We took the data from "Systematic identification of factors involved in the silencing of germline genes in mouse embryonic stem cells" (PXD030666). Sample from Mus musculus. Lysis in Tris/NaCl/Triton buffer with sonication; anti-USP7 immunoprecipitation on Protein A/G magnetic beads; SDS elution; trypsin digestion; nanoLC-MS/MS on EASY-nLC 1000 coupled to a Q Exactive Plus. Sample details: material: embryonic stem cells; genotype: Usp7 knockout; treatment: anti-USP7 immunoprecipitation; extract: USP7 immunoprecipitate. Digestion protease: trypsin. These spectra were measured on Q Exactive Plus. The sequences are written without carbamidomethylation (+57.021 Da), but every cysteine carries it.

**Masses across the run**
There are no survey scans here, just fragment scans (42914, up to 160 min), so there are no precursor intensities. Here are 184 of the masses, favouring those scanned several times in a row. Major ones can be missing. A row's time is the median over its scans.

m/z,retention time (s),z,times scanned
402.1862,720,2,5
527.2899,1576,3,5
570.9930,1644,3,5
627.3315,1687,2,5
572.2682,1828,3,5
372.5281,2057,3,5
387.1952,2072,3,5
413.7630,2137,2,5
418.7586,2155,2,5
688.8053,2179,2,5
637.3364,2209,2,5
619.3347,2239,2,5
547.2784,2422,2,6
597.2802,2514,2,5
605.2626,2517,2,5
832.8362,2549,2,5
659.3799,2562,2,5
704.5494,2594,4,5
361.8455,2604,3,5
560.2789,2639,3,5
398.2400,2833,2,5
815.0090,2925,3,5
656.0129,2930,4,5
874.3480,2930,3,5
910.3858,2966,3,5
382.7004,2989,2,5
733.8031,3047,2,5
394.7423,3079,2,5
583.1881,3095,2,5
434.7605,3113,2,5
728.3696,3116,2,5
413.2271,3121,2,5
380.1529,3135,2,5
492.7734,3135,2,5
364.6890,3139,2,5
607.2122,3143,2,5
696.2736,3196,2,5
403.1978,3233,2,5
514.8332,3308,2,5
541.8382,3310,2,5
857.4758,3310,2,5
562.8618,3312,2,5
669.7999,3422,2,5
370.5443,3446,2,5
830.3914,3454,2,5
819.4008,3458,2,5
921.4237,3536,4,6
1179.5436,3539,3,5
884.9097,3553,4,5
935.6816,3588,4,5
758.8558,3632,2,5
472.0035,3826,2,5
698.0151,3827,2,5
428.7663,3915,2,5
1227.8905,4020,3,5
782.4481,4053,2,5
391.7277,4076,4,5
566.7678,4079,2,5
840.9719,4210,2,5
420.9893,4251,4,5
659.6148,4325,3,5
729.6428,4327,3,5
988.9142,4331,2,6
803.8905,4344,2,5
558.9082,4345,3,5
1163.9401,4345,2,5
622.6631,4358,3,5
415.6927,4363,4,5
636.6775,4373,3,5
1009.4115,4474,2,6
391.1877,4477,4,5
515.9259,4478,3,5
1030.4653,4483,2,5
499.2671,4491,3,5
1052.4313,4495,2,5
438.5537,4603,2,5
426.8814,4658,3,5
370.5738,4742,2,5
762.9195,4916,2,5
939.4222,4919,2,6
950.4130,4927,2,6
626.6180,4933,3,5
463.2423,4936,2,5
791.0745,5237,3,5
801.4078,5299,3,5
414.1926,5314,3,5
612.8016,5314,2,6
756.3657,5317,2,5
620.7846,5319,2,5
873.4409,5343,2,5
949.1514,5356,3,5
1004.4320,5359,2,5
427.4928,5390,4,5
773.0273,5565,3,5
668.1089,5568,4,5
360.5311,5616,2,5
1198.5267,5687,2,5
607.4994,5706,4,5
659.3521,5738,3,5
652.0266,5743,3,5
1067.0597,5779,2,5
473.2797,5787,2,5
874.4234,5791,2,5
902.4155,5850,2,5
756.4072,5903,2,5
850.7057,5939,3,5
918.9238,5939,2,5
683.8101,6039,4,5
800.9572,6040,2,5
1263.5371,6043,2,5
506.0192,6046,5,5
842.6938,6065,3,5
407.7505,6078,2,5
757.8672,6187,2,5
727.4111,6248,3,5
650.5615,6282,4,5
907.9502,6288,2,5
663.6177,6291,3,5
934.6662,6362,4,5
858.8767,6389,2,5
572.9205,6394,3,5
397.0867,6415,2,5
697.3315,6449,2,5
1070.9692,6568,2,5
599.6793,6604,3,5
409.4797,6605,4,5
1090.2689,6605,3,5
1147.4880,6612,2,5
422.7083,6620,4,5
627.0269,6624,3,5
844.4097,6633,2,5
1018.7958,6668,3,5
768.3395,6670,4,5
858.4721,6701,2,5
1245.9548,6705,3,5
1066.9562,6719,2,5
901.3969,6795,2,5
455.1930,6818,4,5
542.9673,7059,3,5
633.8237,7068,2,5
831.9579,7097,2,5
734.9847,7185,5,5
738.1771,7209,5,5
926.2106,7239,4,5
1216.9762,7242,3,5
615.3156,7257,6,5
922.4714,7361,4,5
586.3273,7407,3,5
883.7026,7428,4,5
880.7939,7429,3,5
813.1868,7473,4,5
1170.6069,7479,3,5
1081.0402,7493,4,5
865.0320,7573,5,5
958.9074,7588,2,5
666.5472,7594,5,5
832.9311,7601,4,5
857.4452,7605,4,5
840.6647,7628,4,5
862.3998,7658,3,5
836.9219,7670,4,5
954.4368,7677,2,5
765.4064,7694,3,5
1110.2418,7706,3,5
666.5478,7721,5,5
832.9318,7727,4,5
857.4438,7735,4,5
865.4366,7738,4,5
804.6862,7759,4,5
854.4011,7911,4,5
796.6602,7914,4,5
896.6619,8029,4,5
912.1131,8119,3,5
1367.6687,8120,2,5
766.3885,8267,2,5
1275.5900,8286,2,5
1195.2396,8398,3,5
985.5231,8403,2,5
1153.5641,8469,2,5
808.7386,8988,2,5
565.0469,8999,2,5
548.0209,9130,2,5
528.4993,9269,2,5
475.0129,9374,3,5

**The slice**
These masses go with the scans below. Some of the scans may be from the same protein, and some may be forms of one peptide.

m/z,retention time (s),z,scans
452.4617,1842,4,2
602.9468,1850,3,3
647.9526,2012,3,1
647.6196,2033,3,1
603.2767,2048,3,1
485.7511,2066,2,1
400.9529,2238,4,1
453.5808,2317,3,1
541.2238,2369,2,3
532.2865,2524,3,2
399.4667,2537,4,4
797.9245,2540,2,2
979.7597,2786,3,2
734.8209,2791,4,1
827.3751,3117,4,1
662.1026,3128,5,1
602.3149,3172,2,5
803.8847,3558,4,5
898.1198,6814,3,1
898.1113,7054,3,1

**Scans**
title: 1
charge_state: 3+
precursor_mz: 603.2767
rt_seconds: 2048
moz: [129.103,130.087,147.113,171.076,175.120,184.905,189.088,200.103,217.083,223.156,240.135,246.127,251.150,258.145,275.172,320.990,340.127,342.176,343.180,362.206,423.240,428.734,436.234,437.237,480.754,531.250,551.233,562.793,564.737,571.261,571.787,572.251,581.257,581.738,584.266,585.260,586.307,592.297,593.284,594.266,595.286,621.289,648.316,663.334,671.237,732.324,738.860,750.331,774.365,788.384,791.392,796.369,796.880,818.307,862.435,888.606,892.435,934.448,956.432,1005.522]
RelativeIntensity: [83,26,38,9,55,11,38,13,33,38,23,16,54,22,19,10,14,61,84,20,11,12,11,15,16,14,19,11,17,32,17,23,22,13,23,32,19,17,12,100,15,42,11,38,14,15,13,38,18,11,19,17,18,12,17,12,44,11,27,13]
Best match: SEN[Deamidated]SHDFKAQATESQK
Probability: 98%
Alternative assignments: none
Source protein: LIM domain and actin-binding protein 1 (Lima1, Q9ERG0)
Ions assigned:
| m/z | ion |
|---|---|
| 129.103 | y1-H2O |
| 130.087 | y1-NH3 |
| 147.113 | y1 |
| 189.088 | a2 |
| 217.083 | b2 |
| 246.127 | y4++ |
| 258.145 | y2-NH3 |
| 275.172 | y2 |
| 340.127 | int(N[Deamidated]SH) |
| 362.206 | y3 |
| 531.250 | y14+++ |
| 564.737 | b10-NH3++ |
| 592.297 | y5 |
| 663.334 | y6 |
| 738.860 | y13++ |
| 774.365 | y7-NH3 |
| 791.392 | y7 |
| 796.369 | y14++ |
| 862.435 | y8 |

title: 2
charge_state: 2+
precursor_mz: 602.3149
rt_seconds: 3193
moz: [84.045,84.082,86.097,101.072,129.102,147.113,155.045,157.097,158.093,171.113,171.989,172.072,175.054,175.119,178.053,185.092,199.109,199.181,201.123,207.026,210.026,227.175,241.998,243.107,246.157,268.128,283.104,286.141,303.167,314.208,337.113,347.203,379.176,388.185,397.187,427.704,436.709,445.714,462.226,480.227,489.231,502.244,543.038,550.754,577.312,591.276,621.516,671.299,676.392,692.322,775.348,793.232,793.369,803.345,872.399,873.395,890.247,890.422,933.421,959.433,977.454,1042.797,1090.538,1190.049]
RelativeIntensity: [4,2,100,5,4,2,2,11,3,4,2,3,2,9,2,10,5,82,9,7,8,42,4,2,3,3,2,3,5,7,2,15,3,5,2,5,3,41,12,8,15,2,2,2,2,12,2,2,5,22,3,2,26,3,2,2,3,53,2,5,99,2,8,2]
Best match: SLLPSESHRR plus a sodium ion in place of a proton (+21.982 Da), site not determined
Probability: 90%
Alternative assignments: none
Source protein: Centrosome-associated protein 350 (Cep350, E9Q309)
Ions assigned:
| m/z | ion |
|---|---|
| 86.097 | L/I immonium |
| 158.093 | y1-NH3 |
| 175.119 | y1 |
| 201.123 | b2 |
| 314.208 | b3 |
| 388.185 | y6-H2O++ |
| 397.187 | y6++ |
| 436.709 | y7-H2O++ |
| 445.714 | y7++ |
| 793.369 | y6 |
| 890.422 | y7 |

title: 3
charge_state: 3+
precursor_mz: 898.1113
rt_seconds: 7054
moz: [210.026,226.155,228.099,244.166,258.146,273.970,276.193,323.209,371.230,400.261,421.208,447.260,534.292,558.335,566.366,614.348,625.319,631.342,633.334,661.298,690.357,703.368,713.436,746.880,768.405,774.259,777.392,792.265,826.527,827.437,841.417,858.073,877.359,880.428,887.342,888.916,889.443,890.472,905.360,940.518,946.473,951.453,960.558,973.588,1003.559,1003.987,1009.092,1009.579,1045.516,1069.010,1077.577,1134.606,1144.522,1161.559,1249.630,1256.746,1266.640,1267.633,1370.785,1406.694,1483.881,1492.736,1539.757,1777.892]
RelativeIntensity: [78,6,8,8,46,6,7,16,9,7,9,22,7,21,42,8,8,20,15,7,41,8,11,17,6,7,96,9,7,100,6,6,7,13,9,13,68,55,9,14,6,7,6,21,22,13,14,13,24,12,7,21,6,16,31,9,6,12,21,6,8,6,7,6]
Best match: SGLLGQMNNPSTSGVN[Deamidated]GHLPGDALAAGR
Probability: 90%
Alternative assignments: none
Source protein: Mediator of RNA polymerase II transcription subunit 4 (Med4, Q9CQA5)
Ions assigned:
| m/z | ion |
|---|---|
| 258.146 | b3 |
| 371.230 | b4 |
| 558.335 | y6 |
| 625.319 | y13++ |
| 703.368 | y15++ |
| 746.880 | y16++ |
| 827.437 | y9 |
| 880.428 | y19-H2O++ |
| 889.443 | y19++ |
| 940.518 | y10 |
| 946.473 | y20++ |
| 1069.010 | y22++ |
| 1077.577 | y11 |
| 1134.606 | y12 |
| 1161.559 | y24++ |
| 1249.630 | y13 |
| 1492.736 | y16 |
| 1777.892 | y19 |

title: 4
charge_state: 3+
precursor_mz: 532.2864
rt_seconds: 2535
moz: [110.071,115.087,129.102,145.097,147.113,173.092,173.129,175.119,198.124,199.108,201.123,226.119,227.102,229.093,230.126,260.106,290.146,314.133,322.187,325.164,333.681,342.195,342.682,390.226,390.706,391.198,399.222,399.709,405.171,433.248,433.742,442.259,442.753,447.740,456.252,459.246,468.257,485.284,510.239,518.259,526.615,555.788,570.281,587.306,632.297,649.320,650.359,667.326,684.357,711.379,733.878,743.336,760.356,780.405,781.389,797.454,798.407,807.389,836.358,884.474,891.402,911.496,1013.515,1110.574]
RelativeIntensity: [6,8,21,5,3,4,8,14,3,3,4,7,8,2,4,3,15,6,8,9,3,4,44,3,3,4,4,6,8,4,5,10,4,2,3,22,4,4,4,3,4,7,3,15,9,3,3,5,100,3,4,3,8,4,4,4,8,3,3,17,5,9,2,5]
Best match: KKNNPESLPQHFR
Probability: 99%
Alternative assignments: none
Source protein: LIM domain and actin-binding protein 1 (Lima1, Q9ERG0)
Ions assigned:
| m/z | ion |
|---|---|
| 110.071 | H immonium |
| 129.102 | b2++ |
| 173.129 | int(SL-CO) |
| 175.119 | y1 |
| 198.124 | int(PQ-CO) |
| 199.108 | int(PE-CO) |
| 201.123 | int(SL) |
| 226.119 | int(PQ) |
| 227.102 | int(PE) |
| 229.093 | int(NN) |
| 230.126 | y3++ |
| 314.133 | int(PES) |
| 322.187 | y2 |
| 342.682 | y5++ |
| 390.706 | b7-H2O++ |
| 391.198 | b7-NH3++ |
| 399.222 | y6++ |
| 399.709 | b7++ |
| 447.740 | b8-NH3++ |
| 456.252 | b8++ |
| 459.246 | y3 |
| 468.257 | b4-NH3 |
| 485.284 | b4 |
| 526.615 | prec-NH3+++ |
| 555.788 | y9++ |
| 570.281 | y4-NH3 |
| 587.306 | y4 |
| 667.326 | y5-NH3 |
| 684.357 | y5 |
| 711.379 | b6 |
| 733.878 | y12++ |
| 780.405 | b7-H2O |
| 781.389 | b7-NH3 |
| 798.407 | b7 |
| 884.474 | y7 |
| 911.496 | b8 |
| 1013.515 | y8 |
| 1110.574 | y9 |

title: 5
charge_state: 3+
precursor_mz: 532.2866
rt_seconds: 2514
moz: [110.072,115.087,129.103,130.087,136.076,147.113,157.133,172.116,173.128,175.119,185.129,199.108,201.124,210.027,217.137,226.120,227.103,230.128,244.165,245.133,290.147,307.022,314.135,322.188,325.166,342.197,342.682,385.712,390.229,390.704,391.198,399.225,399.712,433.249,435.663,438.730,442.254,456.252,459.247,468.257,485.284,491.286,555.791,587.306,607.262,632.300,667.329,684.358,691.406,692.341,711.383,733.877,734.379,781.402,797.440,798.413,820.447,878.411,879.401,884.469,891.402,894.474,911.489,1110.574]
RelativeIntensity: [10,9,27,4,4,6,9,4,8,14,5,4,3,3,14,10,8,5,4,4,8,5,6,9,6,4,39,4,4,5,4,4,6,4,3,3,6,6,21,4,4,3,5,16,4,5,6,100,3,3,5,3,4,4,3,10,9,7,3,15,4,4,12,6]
The same precursor as scan 4 and at about the same time. The peaks in common include that scan's y4, y5, y5++, y6++, y7, y9, y9++ and y12++.
Best match: KKNNPESLPQHFR
Probability: 99%
Alternative assignments: none
Source protein: LIM domain and actin-binding protein 1 (Lima1, Q9ERG0)
Ions assigned:
| m/z | ion |
|---|---|
| 110.072 | H immonium |
| 129.103 | b2++ |
| 173.128 | int(SL-CO) |
| 175.119 | y1 |
| 199.108 | int(PE-CO) |
| 201.124 | int(SL) |
| 226.120 | int(PQ) |
| 227.103 | int(PE) |
| 230.128 | y3++ |
| 314.135 | int(PES) |
| 322.188 | y2 |
| 342.682 | y5++ |
| 390.704 | b7-H2O++ |
| 391.198 | b7-NH3++ |
| 399.225 | y6++ |
| 399.712 | b7++ |
| 456.252 | b8++ |
| 459.247 | y3 |
| 468.257 | b4-NH3 |
| 485.284 | b4 |
| 555.791 | y9++ |
| 587.306 | y4 |
| 667.329 | y5-NH3 |
| 684.358 | y5 |
| 711.383 | b6 |
| 733.877 | y12++ |
| 734.379 | y12++ isotope |
| 797.440 | y6 |
| 798.413 | b7 |
| 884.469 | y7 |
| 894.474 | b8-NH3 |
| 911.489 | b8 |
| 1110.574 | y9 |

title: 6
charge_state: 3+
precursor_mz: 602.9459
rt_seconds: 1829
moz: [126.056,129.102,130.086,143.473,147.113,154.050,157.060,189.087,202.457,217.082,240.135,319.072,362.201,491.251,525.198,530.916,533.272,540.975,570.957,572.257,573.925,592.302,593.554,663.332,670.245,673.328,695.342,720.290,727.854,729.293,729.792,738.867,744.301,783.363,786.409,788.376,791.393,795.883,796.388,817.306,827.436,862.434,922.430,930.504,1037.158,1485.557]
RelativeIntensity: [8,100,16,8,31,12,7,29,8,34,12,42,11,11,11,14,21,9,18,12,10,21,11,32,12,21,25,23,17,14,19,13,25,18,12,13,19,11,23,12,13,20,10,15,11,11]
Relative to scan 1, this peptide measures about 0.99 Da lighter. The peaks in common include that scan's b2, y1, y3, y5, y6, y7, y8 and y13++. Moved by the same mass, divided by the ion's charge: scan 1's y14++ to 795.883.
Best match: SENSHDFKAQATESQK
Probability: 99%
Alternative assignments: none
Source protein: LIM domain and actin-binding protein 1 (Lima1, Q9ERG0)
Ions assigned:
| m/z | ion |
|---|---|
| 129.102 | y1-H2O |
| 130.086 | y1-NH3 |
| 147.113 | y1 |
| 189.087 | a2 |
| 217.082 | b2 |
| 362.201 | y3 |
| 491.251 | y4 |
| 592.302 | y5 |
| 663.332 | y6 |
| 670.245 | b6 |
| 695.342 | y12++ |
| 738.867 | y13++ |
| 791.393 | y7 |
| 795.883 | y14++ |
| 817.306 | b7 |
| 862.434 | y8 |

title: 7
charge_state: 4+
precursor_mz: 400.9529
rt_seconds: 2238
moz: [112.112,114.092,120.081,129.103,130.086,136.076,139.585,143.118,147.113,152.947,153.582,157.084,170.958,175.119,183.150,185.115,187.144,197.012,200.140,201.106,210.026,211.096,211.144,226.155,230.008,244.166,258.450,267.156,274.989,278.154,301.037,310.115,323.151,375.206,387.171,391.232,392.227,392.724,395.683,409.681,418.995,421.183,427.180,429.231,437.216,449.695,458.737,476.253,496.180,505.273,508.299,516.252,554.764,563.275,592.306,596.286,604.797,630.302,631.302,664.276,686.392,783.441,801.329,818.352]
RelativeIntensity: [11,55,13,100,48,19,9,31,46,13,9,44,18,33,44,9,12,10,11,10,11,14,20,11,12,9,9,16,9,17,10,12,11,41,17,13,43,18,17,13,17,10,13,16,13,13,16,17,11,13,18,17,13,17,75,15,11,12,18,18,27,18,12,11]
Best match: KGHDAGDHPPITPMK
Probability: 90%
Alternative assignments: none
Source protein: DNA topoisomerase 3-beta-1 (Top3b, Q9Z321)
Ions assigned:
| m/z | ion |
|---|---|
| 129.103 | y1-H2O |
| 130.086 | y1-NH3 |
| 147.113 | y1 |
| 153.582 | b3-NH3++ |
| 211.096 | b4-NH3++ |
| 278.154 | y2 |
| 310.115 | int(GHD) |
| 375.206 | y3 |
| 392.227 | y7++ |
| 409.681 | b8++ |
| 421.183 | b4-NH3 |
| 449.695 | b9-NH3++ |
| 476.253 | y4 |
| 554.764 | b11-NH3++ |
| 563.275 | b11++ |
| 604.797 | b12-H2O++ |
| 631.302 | y12-NH3++ |
| 664.276 | b7-NH3 |
| 686.392 | y6 |
| 783.441 | y7 |
| 801.329 | b8-NH3 |
| 818.352 | b8 |

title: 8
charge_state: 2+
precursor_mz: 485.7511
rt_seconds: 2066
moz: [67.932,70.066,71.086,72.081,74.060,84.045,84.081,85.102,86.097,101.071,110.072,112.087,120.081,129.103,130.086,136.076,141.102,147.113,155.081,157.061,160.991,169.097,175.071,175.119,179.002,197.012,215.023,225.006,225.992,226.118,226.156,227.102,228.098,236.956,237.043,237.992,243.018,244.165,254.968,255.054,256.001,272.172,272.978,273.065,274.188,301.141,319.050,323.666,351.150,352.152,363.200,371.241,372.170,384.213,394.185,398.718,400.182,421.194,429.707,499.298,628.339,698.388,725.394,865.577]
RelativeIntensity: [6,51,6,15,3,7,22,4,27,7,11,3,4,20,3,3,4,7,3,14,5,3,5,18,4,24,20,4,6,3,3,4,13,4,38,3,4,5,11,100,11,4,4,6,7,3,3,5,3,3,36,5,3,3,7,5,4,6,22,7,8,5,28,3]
Best match: SSAPEQVPR
Probability: 99%
Alternative assignments: none
Source protein: Centrosome-associated protein 350 (Cep350, E9Q309)
Ions assigned:
| m/z | ion |
|---|---|
| 70.066 | P immonium |
| 72.081 | V immonium |
| 84.045 | E-H2O immonium |
| 101.071 | Q immonium |
| 112.087 | R-NH3 immonium |
| 157.061 | b2-H2O |
| 175.071 | b2 |
| 175.119 | y1 |
| 228.098 | b3-H2O |
| 272.172 | y2 |
| 363.200 | y6++ |
| 371.241 | y3 |
| 398.718 | y7++ |
| 499.298 | y4 |
| 628.339 | y5 |
| 725.394 | y6 |

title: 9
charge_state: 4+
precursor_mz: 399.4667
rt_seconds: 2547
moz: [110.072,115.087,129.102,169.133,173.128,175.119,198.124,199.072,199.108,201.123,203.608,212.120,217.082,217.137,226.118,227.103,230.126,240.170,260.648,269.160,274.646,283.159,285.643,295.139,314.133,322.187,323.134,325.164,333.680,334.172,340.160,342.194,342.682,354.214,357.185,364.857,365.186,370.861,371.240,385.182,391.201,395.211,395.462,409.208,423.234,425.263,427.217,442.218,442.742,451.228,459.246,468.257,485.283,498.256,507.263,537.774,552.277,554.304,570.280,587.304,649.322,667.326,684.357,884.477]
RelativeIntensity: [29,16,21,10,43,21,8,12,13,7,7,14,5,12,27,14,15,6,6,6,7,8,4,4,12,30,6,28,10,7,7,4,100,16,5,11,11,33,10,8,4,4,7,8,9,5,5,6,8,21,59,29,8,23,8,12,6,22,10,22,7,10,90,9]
Same neutral mass as scan 5, in a different charge state. Recurring here: that scan's y1, y2, y3, y3++, y4, y5, y5++ and y7.
Best match: KKNNPESLPQHFR
Probability: 99%
Alternative assignments: none
Source protein: LIM domain and actin-binding protein 1 (Lima1, Q9ERG0)
Ions assigned:
| m/z | ion |
|---|---|
| 110.072 | H immonium |
| 129.102 | b2++ |
| 173.128 | int(SL-CO) |
| 175.119 | y1 |
| 198.124 | int(PQ-CO) |
| 199.072 | int(ES-H2O) |
| 199.108 | int(PE-CO) |
| 201.123 | int(SL) |
| 217.082 | int(ES) |
| 226.118 | int(PQ) |
| 227.103 | int(PE) |
| 230.126 | y3++ |
| 240.170 | b2-NH3 |
| 283.159 | b5-NH3++ |
| 285.643 | y4-NH3++ |
| 314.133 | int(PES) |
| 322.187 | y2 |
| 334.172 | y5-NH3++ |
| 342.682 | y5++ |
| 354.214 | b3-NH3 |
| 357.185 | int(KNN) |
| 370.861 | y9+++ |
| 371.240 | b3 |
| 395.211 | prec-NH3++++ |
| 395.462 | prec-NH3++++ isotope |
| 427.217 | int(PESL) |
| 442.218 | y3-NH3 |
| 442.742 | y7++ |
| 459.246 | y3 |
| 468.257 | b4-NH3 |
| 485.283 | b4 |
| 498.256 | y8-H2O++ |
| 507.263 | y8++ |
| 570.280 | y4-NH3 |
| 587.304 | y4 |
| 667.326 | y5-NH3 |
| 684.357 | y5 |
| 884.477 | y7 |

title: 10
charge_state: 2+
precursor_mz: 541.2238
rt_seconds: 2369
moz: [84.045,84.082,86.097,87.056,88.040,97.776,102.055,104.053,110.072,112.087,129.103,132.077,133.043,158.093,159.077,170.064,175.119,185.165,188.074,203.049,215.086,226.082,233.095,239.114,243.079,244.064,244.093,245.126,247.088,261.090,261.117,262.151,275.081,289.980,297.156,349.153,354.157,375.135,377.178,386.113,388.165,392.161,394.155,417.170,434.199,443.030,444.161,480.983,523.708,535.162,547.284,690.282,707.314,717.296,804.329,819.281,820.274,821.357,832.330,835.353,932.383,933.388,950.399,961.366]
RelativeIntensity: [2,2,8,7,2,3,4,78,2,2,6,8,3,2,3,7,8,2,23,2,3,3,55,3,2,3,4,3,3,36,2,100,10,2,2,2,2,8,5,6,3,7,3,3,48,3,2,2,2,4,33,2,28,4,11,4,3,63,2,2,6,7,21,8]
Best match: MENCLGDSR
Probability: 99%
Alternative assignments: none
Source protein: LIM domain and actin-binding protein 1 (Lima1, Q9ERG0)
Ions assigned:
| m/z | ion |
|---|---|
| 84.045 | E-H2O immonium |
| 86.097 | L/I immonium |
| 87.056 | N immonium |
| 88.040 | D immonium |
| 102.055 | E immonium |
| 104.053 | M immonium |
| 112.087 | R-NH3 immonium |
| 133.043 | C(cam) immonium |
| 158.093 | y1-NH3 |
| 175.119 | y1 |
| 226.082 | int(EN-H2O) |
| 233.095 | a2 |
| 243.079 | b2-H2O |
| 244.093 | int(EN) |
| 245.126 | y2-NH3 |
| 247.088 | int(NC-CO) |
| 261.090 | b2 |
| 262.151 | y2 |
| 275.081 | int(NC) |
| 354.157 | y6++ |
| 375.135 | b3 |
| 377.178 | y3 |
| 388.165 | int(NCL) |
| 417.170 | y4-NH3 |
| 434.199 | y4 |
| 535.162 | b4 |
| 547.284 | y5 |
| 690.282 | y6-NH3 |
| 707.314 | y6 |
| 804.329 | y7-NH3 |
| 821.357 | y7 |
| 932.383 | y8-H2O |
| 933.388 | y8-H2O isotope |
| 950.399 | y8 |

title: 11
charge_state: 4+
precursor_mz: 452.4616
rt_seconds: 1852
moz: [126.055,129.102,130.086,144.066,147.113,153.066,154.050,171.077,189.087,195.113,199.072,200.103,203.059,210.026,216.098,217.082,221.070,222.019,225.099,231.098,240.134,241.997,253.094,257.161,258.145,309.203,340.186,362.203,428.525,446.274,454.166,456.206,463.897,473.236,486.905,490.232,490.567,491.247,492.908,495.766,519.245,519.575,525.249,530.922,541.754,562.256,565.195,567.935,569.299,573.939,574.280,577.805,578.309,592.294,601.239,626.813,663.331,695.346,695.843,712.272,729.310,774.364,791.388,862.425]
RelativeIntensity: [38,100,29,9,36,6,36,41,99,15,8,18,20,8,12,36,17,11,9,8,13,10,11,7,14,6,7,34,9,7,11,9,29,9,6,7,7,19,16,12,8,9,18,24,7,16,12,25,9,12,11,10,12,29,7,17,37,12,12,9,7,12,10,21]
The same neutral mass as scan 6, in a different charge state and at about the same time. Shared peaks include that scan's y1, y3, y4, y5, y6, y7, y8 and y12++.
Best match: SENSHDFKAQATESQK
Probability: 99%
Alternative assignments: none
Source protein: LIM domain and actin-binding protein 1 (Lima1, Q9ERG0)
Ions assigned:
| m/z | ion |
|---|---|
| 129.102 | y1-H2O |
| 130.086 | y1-NH3 |
| 147.113 | y1 |
| 189.087 | a2 |
| 199.072 | b2-H2O |
| 200.103 | int(AQ) |
| 216.098 | int(SQ) |
| 217.082 | b2 |
| 225.099 | int(SH) |
| 231.098 | int(TE) |
| 253.094 | int(HD) |
| 257.161 | y2-H2O |
| 258.145 | y2-NH3 |
| 362.203 | y3 |
| 454.166 | int(NSHD) |
| 463.897 | y12+++ |
| 473.236 | y4-H2O |
| 491.247 | y4 |
| 492.908 | y13+++ |
| 495.766 | y9++ |
| 530.922 | y14+++ |
| 569.299 | y10++ |
| 573.939 | y15+++ |
| 574.280 | y5-H2O |
| 592.294 | y5 |
| 626.813 | y11++ |
| 663.331 | y6 |
| 695.346 | y12++ |
| 695.843 | y12++ isotope |
| 774.364 | y7-NH3 |
| 791.388 | y7 |
| 862.425 | y8 |

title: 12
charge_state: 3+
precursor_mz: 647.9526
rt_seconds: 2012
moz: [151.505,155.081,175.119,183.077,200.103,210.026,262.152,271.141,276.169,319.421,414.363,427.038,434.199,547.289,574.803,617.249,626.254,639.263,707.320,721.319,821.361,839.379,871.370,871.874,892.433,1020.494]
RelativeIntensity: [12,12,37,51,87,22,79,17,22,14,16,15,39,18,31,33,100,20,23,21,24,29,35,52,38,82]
Best match: AQATESQKM[Oxidation]ENCLGDSR at M+1
Probability: 85%
Alternative assignments: AQATESQ[Deamidated]KM[Oxidation]ENCLGDSR, probability 10%
Either deamidation, or the instrument picked a heavier isotope.
Source protein: LIM domain and actin-binding protein 1 (Lima1, Q9ERG0)
Ions assigned, taking the likeliest candidate:
| m/z | ion |
|---|---|
| 175.119 | y1 |
| 183.077 | b2-NH3 |
| 200.103 | b2 |
| 262.152 | y2 |
| 271.141 | b3 |
| 434.199 | y4 |
| 547.289 | y5 |
| 707.320 | y6 |
| 821.361 | y7 |
| 839.379 | y15-CH4SO++ |
| 871.370 | y15++ |
| 871.874 | y15++ isotope |

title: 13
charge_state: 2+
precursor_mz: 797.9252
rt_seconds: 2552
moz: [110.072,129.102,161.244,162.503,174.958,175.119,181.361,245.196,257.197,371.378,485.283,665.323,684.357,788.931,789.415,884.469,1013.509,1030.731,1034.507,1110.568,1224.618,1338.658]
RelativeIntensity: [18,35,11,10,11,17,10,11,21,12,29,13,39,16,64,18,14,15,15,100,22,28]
Same neutral mass as scan 4, in a different charge state and at about the same time. The peaks in common include scan 4's b4, y1, y5, y7, y8 and y9.
Best match: KKNNPESLPQHFR
Probability: 99%
Alternative assignments: none
Source protein: LIM domain and actin-binding protein 1 (Lima1, Q9ERG0)
Ions assigned:
| m/z | ion |
|---|---|
| 110.072 | H immonium |
| 175.119 | y1 |
| 257.197 | b2 |
| 485.283 | b4 |
| 684.357 | y5 |
| 789.415 | prec-NH3++ |
| 884.469 | y7 |
| 1013.509 | y8 |
| 1110.568 | y9 |
| 1224.618 | y10 |
| 1338.658 | y11 |

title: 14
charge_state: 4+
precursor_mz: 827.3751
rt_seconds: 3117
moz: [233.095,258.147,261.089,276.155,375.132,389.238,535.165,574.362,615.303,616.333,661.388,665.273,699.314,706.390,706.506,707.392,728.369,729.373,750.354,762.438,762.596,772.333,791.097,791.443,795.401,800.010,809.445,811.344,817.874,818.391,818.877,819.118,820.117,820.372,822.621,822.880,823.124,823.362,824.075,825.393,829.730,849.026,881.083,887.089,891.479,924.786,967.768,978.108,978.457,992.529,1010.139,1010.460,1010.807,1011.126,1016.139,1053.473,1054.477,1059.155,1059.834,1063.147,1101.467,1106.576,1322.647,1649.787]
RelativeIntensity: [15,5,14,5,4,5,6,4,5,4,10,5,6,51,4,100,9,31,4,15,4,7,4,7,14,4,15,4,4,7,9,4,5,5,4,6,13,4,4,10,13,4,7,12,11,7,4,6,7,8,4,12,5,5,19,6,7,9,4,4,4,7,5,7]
Against scan 10, this peptide measures about 2225.04 Da heavier. The peaks in common include scan 10's b2, b3 and b4.
Best match: MENCLGDSRHEAEKPETSENTETSGKIEK
Probability: 99%
Alternative assignments: none
Source protein: LIM domain and actin-binding protein 1 (Lima1, Q9ERG0)
Ions assigned:
| m/z | ion |
|---|---|
| 233.095 | a2 |
| 258.147 | y2-H2O |
| 261.089 | b2 |
| 276.155 | y2 |
| 375.132 | b3 |
| 389.238 | y3 |
| 535.165 | b4 |
| 574.362 | y5 |
| 661.388 | y6 |
| 665.273 | b11++ |
| 762.438 | y7 |
| 772.333 | b20+++ |
| 822.880 | prec-H2O++++ |
| 823.124 | prec-NH3++++ |
| 825.393 | y15++ |
| 829.730 | y22+++ |
| 849.026 | b22+++ |
| 887.089 | y24+++ |
| 891.479 | y8 |
| 924.786 | y25+++ |
| 978.108 | y26+++ |
| 992.529 | y9 |
| 1011.126 | b27+++ |
| 1016.139 | y27+++ |
| 1059.155 | y28+++ |
| 1106.576 | y10 |
| 1322.647 | y12 |
| 1649.787 | y15 |

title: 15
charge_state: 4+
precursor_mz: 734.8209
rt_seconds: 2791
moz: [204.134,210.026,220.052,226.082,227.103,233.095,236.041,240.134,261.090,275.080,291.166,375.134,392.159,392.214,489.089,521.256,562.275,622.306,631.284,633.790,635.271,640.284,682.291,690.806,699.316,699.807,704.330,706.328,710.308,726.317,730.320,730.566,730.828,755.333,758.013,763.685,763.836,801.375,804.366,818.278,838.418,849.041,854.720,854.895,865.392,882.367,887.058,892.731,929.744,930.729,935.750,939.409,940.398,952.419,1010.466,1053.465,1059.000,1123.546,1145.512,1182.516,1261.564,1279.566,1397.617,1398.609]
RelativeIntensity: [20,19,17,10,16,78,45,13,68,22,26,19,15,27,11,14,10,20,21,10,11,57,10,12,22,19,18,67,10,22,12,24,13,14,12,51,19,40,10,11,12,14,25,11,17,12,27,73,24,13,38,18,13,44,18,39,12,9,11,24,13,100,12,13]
Relative to scan 14, the neutral mass is about 370.22 Da lighter. The peaks in common include scan 14's b2 and b3. Shifted by that mass: that scan's y6 to 291.166 (y3 here), y7 to 392.214 (y4 here), y8 to 521.256 (y5 here), y9 to 622.306 (y6 here), y12 to 952.419 (y9 here).
Best match: MENCLGDSRHEAEKPETSENTETSGK
Probability: 99%
Alternative assignments: none
Source protein: LIM domain and actin-binding protein 1 (Lima1, Q9ERG0)
Ions assigned:
| m/z | ion |
|---|---|
| 204.134 | y2 |
| 227.103 | int(PE) |
| 233.095 | a2 |
| 261.090 | b2 |
| 275.080 | int(NC) |
| 291.166 | y3 |
| 375.134 | b3 |
| 392.214 | y4 |
| 521.256 | y5 |
| 622.306 | y6 |
| 631.284 | y12-H2O++ |
| 640.284 | y12++ |
| 704.330 | y13++ |
| 706.328 | y19+++ |
| 730.320 | prec-H2O++++ |
| 730.566 | prec-NH3++++ |
| 763.685 | y21+++ |
| 801.375 | y22+++ |
| 804.366 | y15++ |
| 854.720 | y23+++ |
| 865.392 | y8 |
| 892.731 | y24+++ |
| 930.729 | b25+++ |
| 935.750 | y25+++ |
| 952.419 | y9 |
| 1053.465 | y10 |
| 1059.000 | y19++ |
| 1182.516 | y11 |
| 1261.564 | y12-H2O |
| 1279.566 | y12 |

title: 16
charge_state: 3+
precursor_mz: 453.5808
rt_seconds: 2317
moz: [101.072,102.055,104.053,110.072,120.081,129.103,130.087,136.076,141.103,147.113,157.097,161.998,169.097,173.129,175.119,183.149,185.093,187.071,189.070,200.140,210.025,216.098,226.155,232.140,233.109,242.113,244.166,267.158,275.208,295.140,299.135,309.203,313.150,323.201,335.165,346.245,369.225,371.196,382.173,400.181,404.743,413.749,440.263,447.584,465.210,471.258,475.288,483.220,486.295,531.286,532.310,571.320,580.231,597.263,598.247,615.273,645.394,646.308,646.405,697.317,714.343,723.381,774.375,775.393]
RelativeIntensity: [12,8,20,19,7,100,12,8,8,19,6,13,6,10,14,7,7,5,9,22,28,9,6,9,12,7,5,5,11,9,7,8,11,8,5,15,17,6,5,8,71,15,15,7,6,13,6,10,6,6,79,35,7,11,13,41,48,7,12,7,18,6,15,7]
Best match: QKLDNDLKQEK
Probability: 90%
Alternative assignments: none
Source protein: Limbin (Evc2, Q8K1G2)
Ions assigned:
| m/z | ion |
|---|---|
| 101.072 | a1 |
| 102.055 | E immonium |
| 129.103 | y1-H2O |
| 130.087 | y1-NH3 |
| 147.113 | y1 |
| 323.201 | y5++ |
| 471.258 | int(KLDN) |
| 532.310 | y4 |
| 645.394 | y5 |
| 697.317 | b6-NH3 |
| 714.343 | b6 |

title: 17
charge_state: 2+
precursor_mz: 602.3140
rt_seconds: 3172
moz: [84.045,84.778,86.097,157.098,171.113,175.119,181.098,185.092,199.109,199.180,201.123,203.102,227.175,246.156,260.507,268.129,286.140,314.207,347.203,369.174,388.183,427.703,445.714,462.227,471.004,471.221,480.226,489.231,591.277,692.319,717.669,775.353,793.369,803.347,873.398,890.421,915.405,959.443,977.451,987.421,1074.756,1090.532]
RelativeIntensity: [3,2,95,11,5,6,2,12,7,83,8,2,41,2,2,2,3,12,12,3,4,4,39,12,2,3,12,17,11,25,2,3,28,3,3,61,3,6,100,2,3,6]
Same precursor as scan 2 and at about the same time. The peaks in common include that scan's b2, b3, y1, y6, y7 and y7++.
Best match: SLLPSESHRR + a sodium ion in place of a proton (+21.982 Da) (site open)
Probability: 90%
Alternative assignments: none
Source protein: Centrosome-associated protein 350 (Cep350, E9Q309)
Ions assigned:
| m/z | ion |
|---|---|
| 86.097 | L/I immonium |
| 175.119 | y1 |
| 201.123 | b2 |
| 314.207 | b3 |
| 388.183 | y6-H2O++ |
| 445.714 | y7++ |
| 775.353 | y6-H2O |
| 793.369 | y6 |
| 890.421 | y7 |

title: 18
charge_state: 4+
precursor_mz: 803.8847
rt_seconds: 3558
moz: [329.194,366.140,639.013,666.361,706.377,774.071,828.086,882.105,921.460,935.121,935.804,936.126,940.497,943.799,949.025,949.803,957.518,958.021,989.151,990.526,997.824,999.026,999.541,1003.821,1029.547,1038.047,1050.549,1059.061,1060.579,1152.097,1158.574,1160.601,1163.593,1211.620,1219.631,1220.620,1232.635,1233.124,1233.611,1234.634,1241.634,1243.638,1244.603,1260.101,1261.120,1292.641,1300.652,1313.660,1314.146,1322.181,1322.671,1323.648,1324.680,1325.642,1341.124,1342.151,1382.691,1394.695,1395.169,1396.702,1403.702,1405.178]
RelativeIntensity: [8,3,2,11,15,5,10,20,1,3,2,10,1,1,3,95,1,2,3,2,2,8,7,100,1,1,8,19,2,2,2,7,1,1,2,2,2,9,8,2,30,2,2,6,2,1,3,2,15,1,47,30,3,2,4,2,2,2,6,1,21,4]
Best match: none found

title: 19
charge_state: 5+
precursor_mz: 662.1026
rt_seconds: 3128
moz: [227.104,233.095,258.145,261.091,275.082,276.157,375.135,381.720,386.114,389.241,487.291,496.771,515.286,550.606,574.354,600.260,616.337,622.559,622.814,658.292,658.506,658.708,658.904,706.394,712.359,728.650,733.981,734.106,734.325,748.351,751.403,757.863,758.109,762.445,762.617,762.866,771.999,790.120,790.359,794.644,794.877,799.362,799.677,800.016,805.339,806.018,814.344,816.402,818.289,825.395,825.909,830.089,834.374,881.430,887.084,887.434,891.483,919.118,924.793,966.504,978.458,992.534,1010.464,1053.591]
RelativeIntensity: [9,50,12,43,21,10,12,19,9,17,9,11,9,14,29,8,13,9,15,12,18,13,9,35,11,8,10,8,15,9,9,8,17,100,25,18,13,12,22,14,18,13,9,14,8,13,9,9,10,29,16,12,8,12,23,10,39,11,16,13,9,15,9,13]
Same neutral mass as scan 14, in a different charge state and at about the same time. Recurring here: that scan's y3, y5, y7, y8, y9, y15++, y24+++ and y25+++.
Best match: MENCLGDSRHEAEKPETSENTETSGKIEK
Probability: 90%
Alternative assignments: none
Source protein: LIM domain and actin-binding protein 1 (Lima1, Q9ERG0)
Ions assigned:
| m/z | ion |
|---|---|
| 227.104 | int(PE) |
| 233.095 | a2 |
| 258.145 | y2-H2O |
| 261.091 | b2 |
| 275.082 | int(NC) |
| 276.157 | y2 |
| 375.135 | b3 |
| 381.720 | y7++ |
| 389.241 | y3 |
| 496.771 | y9++ |
| 550.606 | y15+++ |
| 574.354 | y5 |
| 658.506 | prec-H2O^5 |
| 658.708 | prec-NH3^5 |
| 658.904 | prec-NH3^5 isotope |
| 712.359 | y13++ |
| 734.325 | b19+++ |
| 762.445 | y7 |
| 806.018 | b21+++ |
| 816.402 | y15-H2O++ |
| 825.395 | y15++ |
| 887.084 | y24+++ |
| 891.483 | y8 |
| 924.793 | y25+++ |
| 992.534 | y9 |

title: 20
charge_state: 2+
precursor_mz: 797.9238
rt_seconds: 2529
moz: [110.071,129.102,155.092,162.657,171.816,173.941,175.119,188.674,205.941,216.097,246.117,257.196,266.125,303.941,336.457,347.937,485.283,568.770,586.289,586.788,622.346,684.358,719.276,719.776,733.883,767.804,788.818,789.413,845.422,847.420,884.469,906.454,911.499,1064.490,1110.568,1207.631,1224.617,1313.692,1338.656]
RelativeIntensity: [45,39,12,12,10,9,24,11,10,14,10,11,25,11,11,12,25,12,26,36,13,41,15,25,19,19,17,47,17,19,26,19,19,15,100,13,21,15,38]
Same precursor as scan 13 and at about the same time. Shared peaks include scan 13's b2, b4, y1, y5, y7, y9, y10 and y11.
Best match: KKNNPESLPQHFR
Probability: 99%
Alternative assignments: none
Source protein: LIM domain and actin-binding protein 1 (Lima1, Q9ERG0)
Ions assigned:
| m/z | ion |
|---|---|
| 110.071 | H immonium |
| 175.119 | y1 |
| 257.196 | b2 |
| 266.125 | int(QH) |
| 485.283 | b4 |
| 684.358 | y5 |
| 733.883 | y12++ |
| 789.413 | prec-NH3++ |
| 884.469 | y7 |
| 911.499 | b8 |
| 1110.568 | y9 |
| 1224.617 | y10 |
| 1338.656 | y11 |

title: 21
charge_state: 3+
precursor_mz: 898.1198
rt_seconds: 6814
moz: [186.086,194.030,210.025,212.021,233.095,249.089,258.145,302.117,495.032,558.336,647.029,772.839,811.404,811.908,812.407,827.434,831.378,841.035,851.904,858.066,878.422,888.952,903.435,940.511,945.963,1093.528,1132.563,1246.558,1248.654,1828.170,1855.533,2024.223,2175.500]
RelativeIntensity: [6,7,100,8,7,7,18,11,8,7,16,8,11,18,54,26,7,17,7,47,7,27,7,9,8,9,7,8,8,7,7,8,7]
Best match: SGLLGQMNNPSTSGVNGHLPGDALAAGR at M+1
Probability: 85%
Alternative assignments: none
Source protein: Mediator of RNA polymerase II transcription subunit 4 (Med4, Q9CQA5)
Ions assigned:
| m/z | ion |
|---|---|
| 258.145 | b3 |
| 558.336 | y6 |
| 827.434 | y9 |
| 888.952 | y19++ |
| 940.511 | y10 |
| 945.963 | y20++ |
| 1132.563 | y23++ |
| 1248.654 | y13 |

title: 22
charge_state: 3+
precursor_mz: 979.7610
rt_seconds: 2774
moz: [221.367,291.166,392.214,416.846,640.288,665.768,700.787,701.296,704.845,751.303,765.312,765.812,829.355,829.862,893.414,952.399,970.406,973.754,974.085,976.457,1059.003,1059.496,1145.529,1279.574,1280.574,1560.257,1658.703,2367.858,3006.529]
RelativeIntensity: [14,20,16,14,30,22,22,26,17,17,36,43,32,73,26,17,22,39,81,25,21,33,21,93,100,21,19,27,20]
Best match: MENCLGDSRHEAEKPETSENTETSGK at M+1
Probability: 60%
Alternative assignments: none
Source protein: LIM domain and actin-binding protein 1 (Lima1, Q9ERG0), if the peptide is right
Ions assigned:
| m/z | ion |
|---|---|
| 291.166 | y3 |
| 392.214 | y4 |
| 640.288 | y12++ |
| 700.787 | b12++ |
| 765.312 | b13++ |
| 765.812 | b13++ isotope |
| 829.355 | b14++ |
| 829.862 | b14++ isotope |
| 973.754 | prec-NH3+++ |
| 974.085 | prec-NH3+++ isotope |
| 1059.003 | y19++ |
| 1059.496 | y19++ isotope |
| 1279.574 | y12 |
| 1280.574 | y12 isotope |

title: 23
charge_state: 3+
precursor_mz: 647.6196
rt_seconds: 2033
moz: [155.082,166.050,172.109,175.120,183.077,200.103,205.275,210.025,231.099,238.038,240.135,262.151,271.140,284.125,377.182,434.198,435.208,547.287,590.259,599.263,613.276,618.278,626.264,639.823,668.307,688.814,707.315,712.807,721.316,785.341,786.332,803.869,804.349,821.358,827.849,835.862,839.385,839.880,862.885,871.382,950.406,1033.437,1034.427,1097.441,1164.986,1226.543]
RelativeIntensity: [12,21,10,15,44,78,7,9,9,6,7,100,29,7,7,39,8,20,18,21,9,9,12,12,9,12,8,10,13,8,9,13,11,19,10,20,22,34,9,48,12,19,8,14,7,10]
Relative to scan 10, this peptide measures about 859.40 Da heavier. Recurring here: scan 10's y1, y2, y3, y4, y5, y6, y7 and y8.
Best match: AQATESQKM[Oxidation]ENCLGDSR
Probability: 99%
Alternative assignments: none
Source protein: LIM domain and actin-binding protein 1 (Lima1, Q9ERG0)
Ions assigned:
| m/z | ion |
|---|---|
| 172.109 | a2 |
| 175.120 | y1 |
| 183.077 | b2-NH3 |
| 200.103 | b2 |
| 231.099 | int(TE) |
| 262.151 | y2 |
| 271.140 | b3 |
| 377.182 | y3 |
| 434.198 | y4 |
| 547.287 | y5 |
| 613.276 | y10++ |
| 707.315 | y6 |
| 785.341 | y13++ |
| 821.358 | y7 |
| 835.862 | y14++ |
| 839.385 | y15-CH4SO++ |
| 839.880 | y15-CH4SO++ isotope |
| 871.382 | y15++ |
| 950.406 | y8 |
| 1033.437 | y9-CH4SO |
| 1097.441 | y9 |

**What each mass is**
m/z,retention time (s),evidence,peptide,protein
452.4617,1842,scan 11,SENSHDFKAQATESQK,Lima1
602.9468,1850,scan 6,SENSHDFKAQATESQK,Lima1
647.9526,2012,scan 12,AQATESQKM[Oxidation]ENCLGDSR at M+1,Lima1
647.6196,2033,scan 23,AQATESQKM[Oxidation]ENCLGDSR,Lima1
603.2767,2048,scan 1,SEN[Deamidated]SHDFKAQATESQK,Lima1
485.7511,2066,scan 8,SSAPEQVPR,Cep350
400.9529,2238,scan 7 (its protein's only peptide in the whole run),KGHDAGDHPPITPMK,Top3b (rests on one peptide)
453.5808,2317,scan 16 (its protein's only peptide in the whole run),QKLDNDLKQEK,Evc2 (rests on one peptide)
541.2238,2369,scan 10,MENCLGDSR,Lima1
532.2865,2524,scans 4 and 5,KKNNPESLPQHFR,Lima1
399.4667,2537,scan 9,KKNNPESLPQHFR,Lima1
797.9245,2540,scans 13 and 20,KKNNPESLPQHFR,Lima1
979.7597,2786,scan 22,MENCLGDSRHEAEKPETSENTETSGK at M+1 (uncertain),"Lima1, if the peptide is right"
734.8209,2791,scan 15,MENCLGDSRHEAEKPETSENTETSGK,Lima1
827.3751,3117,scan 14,MENCLGDSRHEAEKPETSENTETSGKIEK,Lima1
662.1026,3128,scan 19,MENCLGDSRHEAEKPETSENTETSGKIEK,Lima1
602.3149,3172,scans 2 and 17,SLLPSESHRR with a sodium ion in place of a proton (+21.982 Da); the site is not settled,Cep350
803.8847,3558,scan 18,unknown,-
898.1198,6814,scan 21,SGLLGQMNNPSTSGVNGHLPGDALAAGR at M+1,Med4
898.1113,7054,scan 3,SGLLGQMNNPSTSGVN[Deamidated]GHLPGDALAAGR,Med4

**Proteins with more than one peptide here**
- Scans 1, 4, 5, 6, 9, 10, 11, 12, 13, 14, 15, 19, 20 and 23: 6 peptides of LIM domain and actin-binding protein 1 (Lima1, Q9ERG0). These scans cover residues 53-65 and 145-189 of its 753 residues. Scan 22 may belong here too.
- Scans 2, 8 and 17: 2 peptides of Centrosome-associated protein 350 (Cep350, E9Q309). These scans cover residues 552-560 and 1619-1628 of its 3095 residues.